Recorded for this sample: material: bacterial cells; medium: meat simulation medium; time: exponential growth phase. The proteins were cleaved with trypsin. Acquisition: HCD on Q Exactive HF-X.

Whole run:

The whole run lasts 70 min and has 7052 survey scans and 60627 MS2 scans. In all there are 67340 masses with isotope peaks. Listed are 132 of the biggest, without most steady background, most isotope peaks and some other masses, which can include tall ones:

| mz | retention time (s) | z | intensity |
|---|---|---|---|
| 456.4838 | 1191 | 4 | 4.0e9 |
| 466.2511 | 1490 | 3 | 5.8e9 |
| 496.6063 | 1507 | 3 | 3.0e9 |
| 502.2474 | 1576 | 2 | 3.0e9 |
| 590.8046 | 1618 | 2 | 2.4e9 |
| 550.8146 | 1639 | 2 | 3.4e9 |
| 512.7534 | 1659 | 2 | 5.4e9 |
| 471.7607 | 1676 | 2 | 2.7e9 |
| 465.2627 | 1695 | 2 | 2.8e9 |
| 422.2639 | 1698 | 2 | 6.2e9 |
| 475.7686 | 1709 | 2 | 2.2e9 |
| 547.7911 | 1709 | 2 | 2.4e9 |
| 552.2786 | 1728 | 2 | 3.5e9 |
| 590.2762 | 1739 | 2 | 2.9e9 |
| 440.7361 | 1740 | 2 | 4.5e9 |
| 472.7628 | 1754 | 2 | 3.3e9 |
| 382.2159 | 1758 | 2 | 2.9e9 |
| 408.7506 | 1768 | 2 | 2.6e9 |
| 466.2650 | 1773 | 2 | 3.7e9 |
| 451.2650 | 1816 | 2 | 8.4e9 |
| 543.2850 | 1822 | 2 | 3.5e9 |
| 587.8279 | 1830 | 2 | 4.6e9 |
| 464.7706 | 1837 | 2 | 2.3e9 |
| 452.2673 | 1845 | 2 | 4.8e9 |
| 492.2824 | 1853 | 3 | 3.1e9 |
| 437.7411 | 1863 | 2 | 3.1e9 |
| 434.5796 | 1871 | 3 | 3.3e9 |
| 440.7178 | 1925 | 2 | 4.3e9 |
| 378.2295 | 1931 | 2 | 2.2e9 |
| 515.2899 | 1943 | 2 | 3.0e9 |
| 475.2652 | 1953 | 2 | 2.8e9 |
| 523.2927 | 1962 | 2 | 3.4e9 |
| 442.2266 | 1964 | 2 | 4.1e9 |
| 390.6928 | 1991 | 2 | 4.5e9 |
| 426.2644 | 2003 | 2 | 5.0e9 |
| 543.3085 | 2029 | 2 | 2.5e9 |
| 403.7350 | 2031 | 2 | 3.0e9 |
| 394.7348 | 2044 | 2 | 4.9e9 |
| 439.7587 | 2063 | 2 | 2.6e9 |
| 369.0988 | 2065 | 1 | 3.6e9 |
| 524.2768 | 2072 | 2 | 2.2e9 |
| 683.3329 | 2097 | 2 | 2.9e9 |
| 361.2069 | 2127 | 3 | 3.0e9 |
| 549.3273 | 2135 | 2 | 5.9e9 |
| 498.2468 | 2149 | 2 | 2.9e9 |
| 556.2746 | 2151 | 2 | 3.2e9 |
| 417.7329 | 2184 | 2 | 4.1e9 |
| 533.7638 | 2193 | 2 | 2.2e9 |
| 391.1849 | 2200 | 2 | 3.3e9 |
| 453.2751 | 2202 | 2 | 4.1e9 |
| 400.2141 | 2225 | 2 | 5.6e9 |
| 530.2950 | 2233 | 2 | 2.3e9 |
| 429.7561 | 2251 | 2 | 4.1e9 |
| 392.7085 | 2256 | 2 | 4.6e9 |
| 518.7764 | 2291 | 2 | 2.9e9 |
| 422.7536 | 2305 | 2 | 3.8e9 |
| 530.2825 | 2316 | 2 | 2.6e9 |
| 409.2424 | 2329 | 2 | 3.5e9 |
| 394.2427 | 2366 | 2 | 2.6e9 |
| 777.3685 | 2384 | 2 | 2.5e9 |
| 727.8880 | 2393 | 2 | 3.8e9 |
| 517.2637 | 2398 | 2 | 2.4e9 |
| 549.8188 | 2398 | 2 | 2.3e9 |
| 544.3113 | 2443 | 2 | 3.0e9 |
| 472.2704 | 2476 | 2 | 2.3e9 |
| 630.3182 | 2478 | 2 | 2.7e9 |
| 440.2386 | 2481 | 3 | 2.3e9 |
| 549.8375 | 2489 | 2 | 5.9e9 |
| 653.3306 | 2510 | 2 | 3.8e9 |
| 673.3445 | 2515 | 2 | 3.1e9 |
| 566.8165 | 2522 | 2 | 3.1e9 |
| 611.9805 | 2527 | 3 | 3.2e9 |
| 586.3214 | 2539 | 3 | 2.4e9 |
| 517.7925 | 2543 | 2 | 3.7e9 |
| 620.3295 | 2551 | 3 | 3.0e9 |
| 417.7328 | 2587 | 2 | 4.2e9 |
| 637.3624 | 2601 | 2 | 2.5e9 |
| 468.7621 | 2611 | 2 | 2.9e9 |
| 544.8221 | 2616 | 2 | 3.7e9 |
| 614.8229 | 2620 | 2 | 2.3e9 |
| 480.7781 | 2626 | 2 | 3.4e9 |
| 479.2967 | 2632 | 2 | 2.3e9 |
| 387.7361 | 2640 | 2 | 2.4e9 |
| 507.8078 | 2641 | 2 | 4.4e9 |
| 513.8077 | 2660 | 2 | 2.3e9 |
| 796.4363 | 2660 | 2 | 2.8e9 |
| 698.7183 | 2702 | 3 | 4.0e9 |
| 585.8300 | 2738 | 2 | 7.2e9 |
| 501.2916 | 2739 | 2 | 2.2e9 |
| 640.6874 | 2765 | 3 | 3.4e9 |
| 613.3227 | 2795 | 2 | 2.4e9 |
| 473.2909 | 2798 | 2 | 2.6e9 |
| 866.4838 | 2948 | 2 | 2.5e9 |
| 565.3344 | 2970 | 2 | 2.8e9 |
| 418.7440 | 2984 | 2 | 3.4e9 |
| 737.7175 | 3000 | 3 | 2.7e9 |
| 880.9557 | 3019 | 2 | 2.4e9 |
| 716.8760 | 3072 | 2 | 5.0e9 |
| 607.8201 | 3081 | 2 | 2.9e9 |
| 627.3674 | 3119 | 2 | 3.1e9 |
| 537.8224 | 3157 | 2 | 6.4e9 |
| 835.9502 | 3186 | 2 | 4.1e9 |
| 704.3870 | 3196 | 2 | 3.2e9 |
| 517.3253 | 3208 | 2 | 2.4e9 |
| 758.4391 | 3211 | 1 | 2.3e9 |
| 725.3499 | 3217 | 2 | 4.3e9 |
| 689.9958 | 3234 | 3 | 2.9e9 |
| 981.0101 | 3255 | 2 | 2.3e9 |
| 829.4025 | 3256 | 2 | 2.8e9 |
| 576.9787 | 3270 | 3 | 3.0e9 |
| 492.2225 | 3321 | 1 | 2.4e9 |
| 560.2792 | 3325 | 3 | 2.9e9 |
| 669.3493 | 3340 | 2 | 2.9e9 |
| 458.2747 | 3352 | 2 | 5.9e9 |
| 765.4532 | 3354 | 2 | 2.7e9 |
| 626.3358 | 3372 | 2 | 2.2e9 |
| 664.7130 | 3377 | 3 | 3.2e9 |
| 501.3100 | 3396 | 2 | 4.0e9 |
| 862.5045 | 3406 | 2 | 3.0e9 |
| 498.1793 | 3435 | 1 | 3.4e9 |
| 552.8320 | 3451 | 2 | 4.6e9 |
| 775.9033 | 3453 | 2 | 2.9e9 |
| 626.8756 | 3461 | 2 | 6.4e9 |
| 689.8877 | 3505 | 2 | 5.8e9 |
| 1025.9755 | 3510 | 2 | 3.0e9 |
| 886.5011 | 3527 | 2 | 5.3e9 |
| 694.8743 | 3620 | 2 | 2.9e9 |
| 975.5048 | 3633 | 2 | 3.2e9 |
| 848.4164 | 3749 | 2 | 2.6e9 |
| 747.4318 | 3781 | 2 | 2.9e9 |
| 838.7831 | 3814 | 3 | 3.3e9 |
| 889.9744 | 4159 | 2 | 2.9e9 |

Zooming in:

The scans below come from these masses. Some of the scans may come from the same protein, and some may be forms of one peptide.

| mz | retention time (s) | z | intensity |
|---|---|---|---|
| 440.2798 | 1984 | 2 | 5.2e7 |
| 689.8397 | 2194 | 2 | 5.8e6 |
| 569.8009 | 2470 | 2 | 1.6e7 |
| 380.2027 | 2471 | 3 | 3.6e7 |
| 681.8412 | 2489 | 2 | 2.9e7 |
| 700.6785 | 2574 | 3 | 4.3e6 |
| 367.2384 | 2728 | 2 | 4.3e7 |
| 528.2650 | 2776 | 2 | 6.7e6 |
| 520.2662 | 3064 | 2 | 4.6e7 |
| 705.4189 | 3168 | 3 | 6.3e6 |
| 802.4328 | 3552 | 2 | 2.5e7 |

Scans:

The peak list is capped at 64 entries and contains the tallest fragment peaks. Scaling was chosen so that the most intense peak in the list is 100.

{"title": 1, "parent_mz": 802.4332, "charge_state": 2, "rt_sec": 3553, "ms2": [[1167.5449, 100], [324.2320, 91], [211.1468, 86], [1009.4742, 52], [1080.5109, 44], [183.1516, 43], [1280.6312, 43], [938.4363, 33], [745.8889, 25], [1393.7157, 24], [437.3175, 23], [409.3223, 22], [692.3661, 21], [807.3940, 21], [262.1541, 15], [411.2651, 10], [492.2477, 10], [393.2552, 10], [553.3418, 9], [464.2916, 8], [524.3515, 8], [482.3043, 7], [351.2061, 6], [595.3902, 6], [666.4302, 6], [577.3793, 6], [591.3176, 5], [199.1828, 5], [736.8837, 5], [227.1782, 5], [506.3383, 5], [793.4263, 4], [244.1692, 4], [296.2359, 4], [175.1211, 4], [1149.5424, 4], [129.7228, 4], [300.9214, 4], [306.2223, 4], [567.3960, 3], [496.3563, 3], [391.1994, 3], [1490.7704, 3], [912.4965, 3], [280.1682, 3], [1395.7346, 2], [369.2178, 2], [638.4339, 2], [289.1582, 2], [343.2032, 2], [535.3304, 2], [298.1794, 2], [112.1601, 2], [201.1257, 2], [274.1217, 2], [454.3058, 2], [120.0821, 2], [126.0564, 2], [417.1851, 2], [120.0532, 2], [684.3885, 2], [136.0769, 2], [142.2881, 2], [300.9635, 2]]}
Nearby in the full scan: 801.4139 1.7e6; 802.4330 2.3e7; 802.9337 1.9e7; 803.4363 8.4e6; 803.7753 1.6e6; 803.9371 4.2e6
Top hit: LPLLSAAMDTVTESR, 0.99
Source protein: IMP dehydrogenase (KII88_04460, A0AB35FYN1)
Fragment annotation:
* 175.1211 = y1
* 262.1541 = y2
* 391.1994 = y3
* 492.2477 = y4
* 591.3176 = y5
* 692.3661 = y6
* 807.3940 = y7
* 938.4363 = y8
* 1009.4742 = y9
* 1080.5109 = y10
* 1167.5449 = y11
* 1280.6312 = y12
* 1393.7157 = y13
* 1490.7704 = y14
* 745.8889 = y14++
* 211.1468 = b2
* 324.2320 = b3
* 437.3175 = b4
* 524.3515 = b5
* 595.3902 = b6
* 666.4302 = b7
* 912.4965 = b9
* 1149.5424 = y11-H2O
* 736.8837 = y14-H2O++
* 306.2223 = b3-H2O
* 506.3383 = b5-H2O
* 577.3793 = b6-H2O
* 183.1516 = a2
* 296.2359 = a3
* 409.3223 = a4
* 496.3563 = a5
* 567.3960 = a6
* 638.4339 = a7
* 793.4263 = parent-H2O++
* 199.1828 = int(LL-CO)
* 201.1257 = int(LS)
* 227.1782 = int(LL)
* 343.2032 = int(LSAA)
* 411.2651 = int(PLLS)
* 482.3043 = int(PLLSA)
* 553.3418 = int(PLLSAA)

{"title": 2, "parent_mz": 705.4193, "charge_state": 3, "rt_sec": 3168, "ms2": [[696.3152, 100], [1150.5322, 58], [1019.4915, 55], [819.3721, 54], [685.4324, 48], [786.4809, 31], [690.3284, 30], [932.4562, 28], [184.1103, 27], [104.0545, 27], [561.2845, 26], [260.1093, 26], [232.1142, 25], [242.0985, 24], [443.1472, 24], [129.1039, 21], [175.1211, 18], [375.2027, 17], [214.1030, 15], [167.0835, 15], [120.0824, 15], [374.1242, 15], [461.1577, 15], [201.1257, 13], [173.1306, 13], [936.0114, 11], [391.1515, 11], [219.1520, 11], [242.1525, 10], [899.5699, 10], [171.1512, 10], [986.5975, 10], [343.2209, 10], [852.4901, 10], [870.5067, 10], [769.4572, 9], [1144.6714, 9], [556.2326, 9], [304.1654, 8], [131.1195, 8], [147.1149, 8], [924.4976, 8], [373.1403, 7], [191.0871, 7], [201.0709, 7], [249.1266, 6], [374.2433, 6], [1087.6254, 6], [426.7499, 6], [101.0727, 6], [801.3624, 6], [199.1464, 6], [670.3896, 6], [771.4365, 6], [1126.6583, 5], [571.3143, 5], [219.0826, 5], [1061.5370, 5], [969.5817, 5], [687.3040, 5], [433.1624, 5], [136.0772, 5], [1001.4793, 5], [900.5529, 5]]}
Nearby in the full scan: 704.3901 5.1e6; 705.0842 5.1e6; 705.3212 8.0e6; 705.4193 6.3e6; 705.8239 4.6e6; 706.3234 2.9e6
Top hit: VVKVDEVTVGTSLTPTLNLK isolated at M+1, 0.99
Source protein: IMP dehydrogenase (KII88_04460, A0AB35FYN1)
Fragment annotation:
* 147.1149 = y1
* 374.2433 = y3
* 685.4324 = y6
* 343.2209 = y6++
* 786.4809 = y7
* 899.5699 = y8
* 986.5975 = y9
* 1144.6714 = y11
* 199.1464 = b2
* 670.3896 = b6
* 769.4572 = b7
* 870.5067 = b8
* 969.5817 = b9
* 129.1039 = y1-H2O
* 1126.6583 = y11-H2O
* 852.4901 = b8-H2O
* 426.7499 = b8-H2O++
* 171.1512 = a2

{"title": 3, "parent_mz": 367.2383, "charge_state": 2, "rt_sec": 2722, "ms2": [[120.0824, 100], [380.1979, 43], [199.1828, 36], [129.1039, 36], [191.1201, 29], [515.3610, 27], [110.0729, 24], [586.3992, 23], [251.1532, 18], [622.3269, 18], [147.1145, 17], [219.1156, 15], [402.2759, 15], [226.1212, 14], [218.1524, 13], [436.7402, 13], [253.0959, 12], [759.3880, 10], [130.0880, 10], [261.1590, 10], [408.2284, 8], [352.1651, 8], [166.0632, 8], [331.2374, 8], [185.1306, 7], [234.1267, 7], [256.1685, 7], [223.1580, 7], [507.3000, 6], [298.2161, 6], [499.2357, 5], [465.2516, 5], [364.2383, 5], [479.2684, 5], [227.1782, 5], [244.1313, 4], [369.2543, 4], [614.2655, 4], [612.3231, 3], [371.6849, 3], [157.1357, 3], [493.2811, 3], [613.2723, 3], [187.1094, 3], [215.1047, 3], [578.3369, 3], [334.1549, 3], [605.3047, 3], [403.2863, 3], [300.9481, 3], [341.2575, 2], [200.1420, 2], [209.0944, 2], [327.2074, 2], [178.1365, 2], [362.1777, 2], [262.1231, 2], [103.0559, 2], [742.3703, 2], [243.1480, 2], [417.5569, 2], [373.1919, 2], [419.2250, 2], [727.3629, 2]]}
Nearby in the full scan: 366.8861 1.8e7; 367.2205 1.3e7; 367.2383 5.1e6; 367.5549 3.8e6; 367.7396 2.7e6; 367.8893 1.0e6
Top hit: FAIALAK, 0.99
Source protein: IMP dehydrogenase (KII88_04460, A0AB35FYN1)
Fragment annotation:
* 147.1145 = y1
* 218.1524 = y2
* 331.2374 = y3
* 402.2759 = y4
* 515.3610 = y5
* 586.3992 = y6
* 219.1156 = b2
* 129.1039 = y1-H2O
* 130.0880 = y1-NH3
* 200.1420 = y2-H2O
* 191.1201 = a2
* 256.1685 = int(AIA)
* 298.2161 = int(IAL)
* 369.2543 = int(AIAL)
* 120.0824 = immonium F

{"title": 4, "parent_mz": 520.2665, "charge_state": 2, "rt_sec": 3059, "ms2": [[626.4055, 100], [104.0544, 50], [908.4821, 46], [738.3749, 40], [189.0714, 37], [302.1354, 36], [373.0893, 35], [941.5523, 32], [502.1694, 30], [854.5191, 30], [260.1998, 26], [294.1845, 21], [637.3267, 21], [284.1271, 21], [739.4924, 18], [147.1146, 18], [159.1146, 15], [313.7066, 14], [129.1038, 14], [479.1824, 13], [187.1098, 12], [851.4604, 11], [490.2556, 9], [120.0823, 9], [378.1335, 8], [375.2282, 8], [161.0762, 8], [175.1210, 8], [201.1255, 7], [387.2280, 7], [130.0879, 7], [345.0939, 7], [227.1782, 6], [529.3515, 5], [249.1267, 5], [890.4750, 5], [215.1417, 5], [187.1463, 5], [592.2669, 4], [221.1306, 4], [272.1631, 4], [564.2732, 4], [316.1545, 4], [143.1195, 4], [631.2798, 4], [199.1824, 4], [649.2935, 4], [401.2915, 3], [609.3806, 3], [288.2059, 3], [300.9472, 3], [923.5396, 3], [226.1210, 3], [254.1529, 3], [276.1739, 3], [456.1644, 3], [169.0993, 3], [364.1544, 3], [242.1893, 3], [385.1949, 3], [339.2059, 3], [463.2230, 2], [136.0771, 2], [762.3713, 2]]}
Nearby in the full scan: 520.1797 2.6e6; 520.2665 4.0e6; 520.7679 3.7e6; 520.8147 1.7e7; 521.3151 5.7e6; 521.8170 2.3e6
Top hit: MGLTFDDIK, 0.99
Source protein: IMP dehydrogenase (KII88_04460, A0AB35FYN1)
Fragment annotation:
* 147.1146 = y1
* 260.1998 = y2
* 375.2282 = y3
* 490.2556 = y4
* 637.3267 = y5
* 738.3749 = y6
* 851.4604 = y7
* 908.4821 = y8
* 189.0714 = b2
* 129.1038 = y1-H2O
* 130.0879 = y1-NH3
* 242.1893 = y2-H2O
* 890.4750 = y8-H2O
* 385.1949 = b4-H2O
* 161.0762 = a2
* 254.1529 = int(GLT-H2O)
* 272.1631 = int(GLT)
* 364.1544 = int(TFD)
* 378.1335 = int(FDD)
* 479.1824 = int(TFDD)
* 104.0544 = immonium M
* 120.0823 = immonium F
Looks chimeric with: VSDLPQLLR, charge 2, m/z 520.81; its peaks: y1 175.1210, b2 187.1098, y2 288.2059, b3 302.1354, y3 401.2915, y4 529.3515, y5 626.4055, y6 739.4924, y7 854.5191, y8 941.5523

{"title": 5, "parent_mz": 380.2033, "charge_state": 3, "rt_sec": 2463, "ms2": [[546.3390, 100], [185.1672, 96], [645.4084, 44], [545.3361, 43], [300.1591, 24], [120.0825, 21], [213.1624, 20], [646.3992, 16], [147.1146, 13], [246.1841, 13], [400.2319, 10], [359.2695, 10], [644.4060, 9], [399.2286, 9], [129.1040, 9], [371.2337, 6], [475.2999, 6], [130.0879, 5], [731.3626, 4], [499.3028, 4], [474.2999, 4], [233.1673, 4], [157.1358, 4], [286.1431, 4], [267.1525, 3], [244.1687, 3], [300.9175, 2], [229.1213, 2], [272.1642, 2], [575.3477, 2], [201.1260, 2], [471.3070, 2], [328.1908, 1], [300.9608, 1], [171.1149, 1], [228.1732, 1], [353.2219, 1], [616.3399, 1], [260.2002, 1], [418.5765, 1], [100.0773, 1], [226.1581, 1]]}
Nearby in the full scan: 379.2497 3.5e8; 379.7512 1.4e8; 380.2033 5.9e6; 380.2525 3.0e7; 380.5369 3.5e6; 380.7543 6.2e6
Top hit: FFLDDEKPK, 0.90
Source protein: IMP dehydrogenase (KII88_04460, A0AB35FYN1)
Fragment annotation:
* 147.1146 = y1
* 244.1687 = y2
* 616.3399 = y5
* 731.3626 = y6
* 129.1040 = y1-H2O
* 130.0879 = y1-NH3
* 300.1591 = y5-NH3++
* 267.1525 = a2
* 120.0825 = immonium F

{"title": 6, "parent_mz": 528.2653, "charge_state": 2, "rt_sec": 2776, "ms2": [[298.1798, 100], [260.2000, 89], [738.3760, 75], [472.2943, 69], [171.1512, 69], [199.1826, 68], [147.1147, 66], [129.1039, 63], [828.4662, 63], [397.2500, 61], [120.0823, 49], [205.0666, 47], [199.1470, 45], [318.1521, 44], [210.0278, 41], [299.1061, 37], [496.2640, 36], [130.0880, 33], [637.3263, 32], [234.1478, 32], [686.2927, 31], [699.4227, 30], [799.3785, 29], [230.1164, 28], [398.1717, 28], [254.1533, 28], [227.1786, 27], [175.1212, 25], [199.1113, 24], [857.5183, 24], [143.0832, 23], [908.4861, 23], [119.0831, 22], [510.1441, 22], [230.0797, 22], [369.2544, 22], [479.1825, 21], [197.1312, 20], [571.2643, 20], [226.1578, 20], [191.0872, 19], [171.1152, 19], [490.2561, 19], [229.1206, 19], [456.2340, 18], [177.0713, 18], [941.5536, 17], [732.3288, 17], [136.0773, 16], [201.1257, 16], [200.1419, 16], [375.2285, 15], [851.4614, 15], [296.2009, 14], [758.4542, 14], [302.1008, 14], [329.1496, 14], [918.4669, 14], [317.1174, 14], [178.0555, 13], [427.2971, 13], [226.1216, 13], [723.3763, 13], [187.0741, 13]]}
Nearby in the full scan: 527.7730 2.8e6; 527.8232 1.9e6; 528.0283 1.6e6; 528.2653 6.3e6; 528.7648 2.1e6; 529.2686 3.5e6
Compared with scan 4, this peptide measures about 16.00 Da heavier. Shared peaks include that scan's y1, y2, y3, y4, y5, y6, y7 and y8. Moved by the same mass: that scan's b2 to 205.0666.
Top hit: M(ox)GLTFDDIK, 0.99
Source protein: IMP dehydrogenase (KII88_04460, A0AB35FYN1)
Fragment annotation:
* 147.1147 = y1
* 260.2000 = y2
* 375.2285 = y3
* 490.2561 = y4
* 637.3263 = y5
* 738.3760 = y6
* 851.4614 = y7
* 908.4861 = y8
* 205.0666 = b2
* 318.1521 = b3
* 129.1039 = y1-H2O
* 130.0880 = y1-NH3
* 254.1533 = b3-CH4SO
* 732.3288 = b7-CH4SO
* 177.0713 = a2
* 496.2640 = parent-CH4SO++
* 479.1825 = int(TFDD)
* 120.0823 = immonium F
Looks chimeric with: ILENIPLSR, charge 2, m/z 527.82; its peaks: y1 175.1212, b2 227.1786, y4 472.2943, y6 699.4227, y7 828.4662, y8 941.5536

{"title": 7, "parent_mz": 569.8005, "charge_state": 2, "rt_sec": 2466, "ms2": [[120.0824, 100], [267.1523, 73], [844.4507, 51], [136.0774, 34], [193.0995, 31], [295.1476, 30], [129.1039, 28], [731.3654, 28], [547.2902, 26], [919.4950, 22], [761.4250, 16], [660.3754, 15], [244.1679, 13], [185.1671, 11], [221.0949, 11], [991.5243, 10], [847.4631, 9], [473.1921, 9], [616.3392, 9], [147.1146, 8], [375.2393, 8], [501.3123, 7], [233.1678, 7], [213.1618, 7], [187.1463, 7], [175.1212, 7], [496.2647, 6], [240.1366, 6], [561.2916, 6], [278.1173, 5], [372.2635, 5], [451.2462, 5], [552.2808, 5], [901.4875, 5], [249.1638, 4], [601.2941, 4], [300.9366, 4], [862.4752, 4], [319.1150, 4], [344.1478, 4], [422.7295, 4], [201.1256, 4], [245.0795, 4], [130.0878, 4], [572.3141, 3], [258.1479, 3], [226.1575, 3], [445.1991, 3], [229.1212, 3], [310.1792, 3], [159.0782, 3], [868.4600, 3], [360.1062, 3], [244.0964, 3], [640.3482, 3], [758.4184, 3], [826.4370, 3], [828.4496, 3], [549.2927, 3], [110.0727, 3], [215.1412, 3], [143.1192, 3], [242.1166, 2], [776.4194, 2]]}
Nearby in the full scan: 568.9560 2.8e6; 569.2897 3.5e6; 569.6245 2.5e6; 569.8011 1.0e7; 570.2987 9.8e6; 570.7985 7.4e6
The same neutral mass as scan 5, in a different charge state and at about the same time. The peaks in common include that scan's y1, y2, y5 and y6.
Top hit: FFLDDEKPK, 0.99
Source protein: IMP dehydrogenase (KII88_04460, A0AB35FYN1)
Fragment annotation:
* 147.1146 = y1
* 244.1679 = y2
* 372.2635 = y3
* 501.3123 = y4
* 616.3392 = y5
* 731.3654 = y6
* 844.4507 = y7
* 422.7295 = y7++
* 991.5243 = y8
* 496.2647 = y8++
* 295.1476 = b2
* 129.1039 = y1-H2O
* 130.0878 = y1-NH3
* 226.1575 = y2-H2O
* 826.4370 = y7-H2O
* 267.1523 = a2
* 561.2916 = parent-NH3++
* 201.1256 = int(LD-CO)
* 229.1212 = int(LD)
* 240.1366 = int(EK-H2O)
* 245.0795 = int(DE)
* 258.1479 = int(EK)
* 344.1478 = int(LDD)
* 360.1062 = int(DDE)
* 473.1921 = int(LDDE)
* 120.0824 = immonium F

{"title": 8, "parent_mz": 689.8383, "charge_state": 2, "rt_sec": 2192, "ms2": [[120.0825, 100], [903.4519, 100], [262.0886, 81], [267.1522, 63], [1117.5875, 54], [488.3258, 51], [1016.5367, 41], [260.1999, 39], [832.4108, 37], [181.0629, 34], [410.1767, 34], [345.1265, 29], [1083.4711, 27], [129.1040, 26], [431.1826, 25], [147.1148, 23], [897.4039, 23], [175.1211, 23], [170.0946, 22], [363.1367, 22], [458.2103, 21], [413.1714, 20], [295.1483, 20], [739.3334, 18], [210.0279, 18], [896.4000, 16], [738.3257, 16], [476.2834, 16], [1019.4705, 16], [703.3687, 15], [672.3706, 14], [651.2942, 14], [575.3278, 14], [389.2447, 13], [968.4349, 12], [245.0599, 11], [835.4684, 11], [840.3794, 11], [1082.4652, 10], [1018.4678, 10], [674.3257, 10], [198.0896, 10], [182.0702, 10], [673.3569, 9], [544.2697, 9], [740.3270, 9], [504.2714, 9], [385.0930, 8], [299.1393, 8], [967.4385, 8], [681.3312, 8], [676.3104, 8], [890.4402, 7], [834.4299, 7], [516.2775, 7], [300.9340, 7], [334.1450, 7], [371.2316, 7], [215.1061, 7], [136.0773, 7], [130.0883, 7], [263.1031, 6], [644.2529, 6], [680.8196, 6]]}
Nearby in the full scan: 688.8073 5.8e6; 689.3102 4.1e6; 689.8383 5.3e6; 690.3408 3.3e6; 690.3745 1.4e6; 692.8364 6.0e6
Top hit: NM(ox)TIAEQADEIK, 0.99
Source protein: IMP dehydrogenase (KII88_04460, A0AB35FYN1)
Fragment annotation:
* 147.1148 = y1
* 260.1999 = y2
* 389.2447 = y3
* 504.2714 = y4
* 703.3687 = y6
* 832.4108 = y7
* 903.4519 = y8
* 1016.5367 = y9
* 1117.5875 = y10
* 262.0886 = b2
* 363.1367 = b3
* 676.3104 = b6
* 129.1040 = y1-H2O
* 130.0883 = y1-NH3
* 371.2316 = y3-H2O
* 198.0896 = b2-CH4SO
* 245.0599 = b2-NH3
* 299.1393 = b3-CH4SO
* 345.1265 = b3-H2O
* 458.2103 = b4-H2O
* 681.3312 = parent-NH3++
Looks chimeric with: FFDAGTSGGM(ox)SGAR, charge 2, m/z 688.81; its peaks: y1 175.1211, b2 295.1483, b3 410.1767, y7 651.2942, y8 738.3257, y10 896.4000, y11 967.4385, y12 1082.4652

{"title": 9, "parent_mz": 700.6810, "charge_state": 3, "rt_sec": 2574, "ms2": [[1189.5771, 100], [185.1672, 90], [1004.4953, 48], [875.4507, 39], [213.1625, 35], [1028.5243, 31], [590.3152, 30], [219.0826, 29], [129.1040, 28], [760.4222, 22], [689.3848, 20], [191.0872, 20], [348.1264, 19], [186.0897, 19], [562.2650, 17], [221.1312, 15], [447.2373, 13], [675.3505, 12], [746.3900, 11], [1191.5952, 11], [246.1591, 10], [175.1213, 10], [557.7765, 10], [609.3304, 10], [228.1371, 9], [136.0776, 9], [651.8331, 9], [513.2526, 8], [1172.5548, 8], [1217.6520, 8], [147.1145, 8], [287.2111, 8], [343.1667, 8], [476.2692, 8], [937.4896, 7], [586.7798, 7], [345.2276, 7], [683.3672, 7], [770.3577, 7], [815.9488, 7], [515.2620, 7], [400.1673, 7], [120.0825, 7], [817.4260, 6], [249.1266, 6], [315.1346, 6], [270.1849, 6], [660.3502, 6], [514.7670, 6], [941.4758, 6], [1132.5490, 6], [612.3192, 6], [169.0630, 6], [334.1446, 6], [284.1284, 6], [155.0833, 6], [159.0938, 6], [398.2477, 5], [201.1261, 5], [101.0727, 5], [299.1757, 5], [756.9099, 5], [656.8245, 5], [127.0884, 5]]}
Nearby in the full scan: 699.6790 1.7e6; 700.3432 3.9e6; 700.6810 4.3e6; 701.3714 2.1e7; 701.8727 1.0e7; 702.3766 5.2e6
Top hit: M(ox)AEFDAVKYPNAAIDSQGR isolated at M+1, 0.99
Source protein: IMP dehydrogenase (KII88_04460, A0AB35FYN1)
Fragment annotation:
* 175.1213 = y1
* 447.2373 = y4
* 562.2650 = y5
* 675.3505 = y6
* 746.3900 = y7
* 817.4260 = y8
* 1028.5243 = y10
* 514.7670 = y10++
* 1191.5952 = y11
* 660.3502 = y12++
* 219.0826 = b2
* 348.1264 = b3
* 651.8331 = y12-NH3++
* 155.0833 = b2-CH4SO
* 284.1284 = b3-CH4SO
* 191.0872 = a2
* 334.1446 = int(FDA)
* 101.0727 = immonium Q
* 120.0825 = immonium F
* 136.0776 = immonium Y

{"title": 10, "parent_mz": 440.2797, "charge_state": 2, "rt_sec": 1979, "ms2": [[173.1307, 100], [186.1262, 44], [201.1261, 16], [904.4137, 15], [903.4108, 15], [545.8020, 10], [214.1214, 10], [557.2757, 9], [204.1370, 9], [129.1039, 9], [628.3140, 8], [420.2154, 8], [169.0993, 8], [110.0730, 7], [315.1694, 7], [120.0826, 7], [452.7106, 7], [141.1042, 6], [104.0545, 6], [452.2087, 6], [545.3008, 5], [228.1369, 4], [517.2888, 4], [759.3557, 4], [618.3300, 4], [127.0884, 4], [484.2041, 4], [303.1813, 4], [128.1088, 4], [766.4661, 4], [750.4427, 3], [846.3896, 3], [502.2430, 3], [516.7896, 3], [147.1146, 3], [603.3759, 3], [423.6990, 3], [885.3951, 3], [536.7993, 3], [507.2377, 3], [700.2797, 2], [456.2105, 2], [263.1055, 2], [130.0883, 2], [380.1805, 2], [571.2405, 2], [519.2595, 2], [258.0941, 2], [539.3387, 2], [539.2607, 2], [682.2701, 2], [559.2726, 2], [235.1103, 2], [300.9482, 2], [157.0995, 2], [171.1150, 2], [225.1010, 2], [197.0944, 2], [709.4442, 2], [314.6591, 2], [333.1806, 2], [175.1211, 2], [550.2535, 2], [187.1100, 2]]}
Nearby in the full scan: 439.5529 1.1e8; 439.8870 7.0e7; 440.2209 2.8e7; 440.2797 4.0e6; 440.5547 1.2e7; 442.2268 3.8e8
Top hit: LGGLGVVHK, 0.90
Source protein: IMP dehydrogenase (KII88_04460, A0AB35FYN1)
Fragment annotation:
* 147.1146 = y1
* 539.3387 = y5
* 709.4442 = y7
* 766.4661 = y8
* 171.1150 = b2
* 228.1369 = b3
* 129.1039 = y1-H2O
* 130.0883 = y1-NH3
* 110.0730 = immonium H
Looks chimeric with: SLNVGSMAHSEGK, charge 3, m/z 439.55; its peaks: b2 201.1261, y2 204.1370, b3 315.1694, y3 333.1806, y4 420.2154, y5 557.2757, y6 628.3140, y7 759.3557, y8 846.3896, y9 903.4108

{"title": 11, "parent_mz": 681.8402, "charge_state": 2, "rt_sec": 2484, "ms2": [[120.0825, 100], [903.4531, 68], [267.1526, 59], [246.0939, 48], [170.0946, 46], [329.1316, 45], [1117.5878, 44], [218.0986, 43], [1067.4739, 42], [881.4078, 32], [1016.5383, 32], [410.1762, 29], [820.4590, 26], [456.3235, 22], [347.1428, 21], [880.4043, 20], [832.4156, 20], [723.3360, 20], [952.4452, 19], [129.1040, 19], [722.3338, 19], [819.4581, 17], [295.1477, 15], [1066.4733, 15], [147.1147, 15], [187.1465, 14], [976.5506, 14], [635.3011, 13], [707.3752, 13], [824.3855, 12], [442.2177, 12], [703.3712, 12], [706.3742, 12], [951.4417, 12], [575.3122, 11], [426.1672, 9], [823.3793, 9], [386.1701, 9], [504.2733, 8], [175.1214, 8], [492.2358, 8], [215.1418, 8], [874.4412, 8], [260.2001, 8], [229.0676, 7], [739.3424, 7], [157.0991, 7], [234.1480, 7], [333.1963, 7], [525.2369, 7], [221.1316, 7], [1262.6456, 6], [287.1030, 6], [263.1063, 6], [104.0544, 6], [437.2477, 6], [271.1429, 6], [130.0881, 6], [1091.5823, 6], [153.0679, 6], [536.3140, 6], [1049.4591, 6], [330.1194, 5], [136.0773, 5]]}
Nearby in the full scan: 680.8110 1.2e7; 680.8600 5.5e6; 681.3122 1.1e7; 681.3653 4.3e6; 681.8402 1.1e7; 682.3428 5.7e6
Against scan 8, the neutral mass is about 16.00 Da lighter. Recurring here: that scan's y1, y2, y4, y6, y7, y8, y9 and y10. Moved by the same mass: scan 8's b2 to 246.0939, b3 to 347.1428.
Top hit: NMTIAEQADEIK, 0.99
Source protein: IMP dehydrogenase (KII88_04460, A0AB35FYN1)
Fragment annotation:
* 147.1147 = y1
* 260.2001 = y2
* 504.2733 = y4
* 575.3122 = y5
* 703.3712 = y6
* 832.4156 = y7
* 903.4531 = y8
* 1016.5383 = y9
* 1117.5878 = y10
* 246.0939 = b2
* 347.1428 = b3
* 129.1040 = y1-H2O
* 130.0881 = y1-NH3
* 229.0676 = b2-NH3
* 329.1316 = b3-H2O
* 330.1194 = b3-NH3
* 442.2177 = b4-H2O
* 218.0986 = a2
* 104.0544 = immonium M
Looks chimeric with: FFDAGTSGGMSGAR, charge 2, m/z 680.81; its peaks: y1 175.1214, b2 295.1477, b3 410.1762, y7 635.3011, y8 722.3338, y9 823.3793, y10 880.4043, y11 951.4417, y12 1066.4733

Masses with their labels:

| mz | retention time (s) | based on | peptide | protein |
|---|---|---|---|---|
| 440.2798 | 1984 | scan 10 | LGGLGVVHK | IMP dehydrogenase (A0AB35FYN1) |
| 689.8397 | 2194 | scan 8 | NM(ox)TIAEQADEIK | IMP dehydrogenase (A0AB35FYN1) |
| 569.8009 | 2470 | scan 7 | FFLDDEKPK | IMP dehydrogenase (A0AB35FYN1) |
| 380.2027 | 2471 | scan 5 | FFLDDEKPK | IMP dehydrogenase (A0AB35FYN1) |
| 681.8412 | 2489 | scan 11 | NMTIAEQADEIK | IMP dehydrogenase (A0AB35FYN1) |
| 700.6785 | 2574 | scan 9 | M(ox)AEFDAVKYPNAAIDSQGR isolated at M+1 | IMP dehydrogenase (A0AB35FYN1) |
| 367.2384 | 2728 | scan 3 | FAIALAK | IMP dehydrogenase (A0AB35FYN1) |
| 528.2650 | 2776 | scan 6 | M(ox)GLTFDDIK | IMP dehydrogenase (A0AB35FYN1) |
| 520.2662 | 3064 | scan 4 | MGLTFDDIK | IMP dehydrogenase (A0AB35FYN1) |
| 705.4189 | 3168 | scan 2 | VVKVDEVTVGTSLTPTLNLK isolated at M+1 | IMP dehydrogenase (A0AB35FYN1) |
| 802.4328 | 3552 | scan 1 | LPLLSAAMDTVTESR | IMP dehydrogenase (A0AB35FYN1) |

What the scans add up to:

- Scans 1, 2, 3, 4, 5, 6, 7, 8, 9, 10 and 11: 8 peptides of IMP dehydrogenase (KII88_04460, A0AB35FYN1). These scans cover residues 4-12, 22-30, 38-100 and 104-122 of its 390 residues.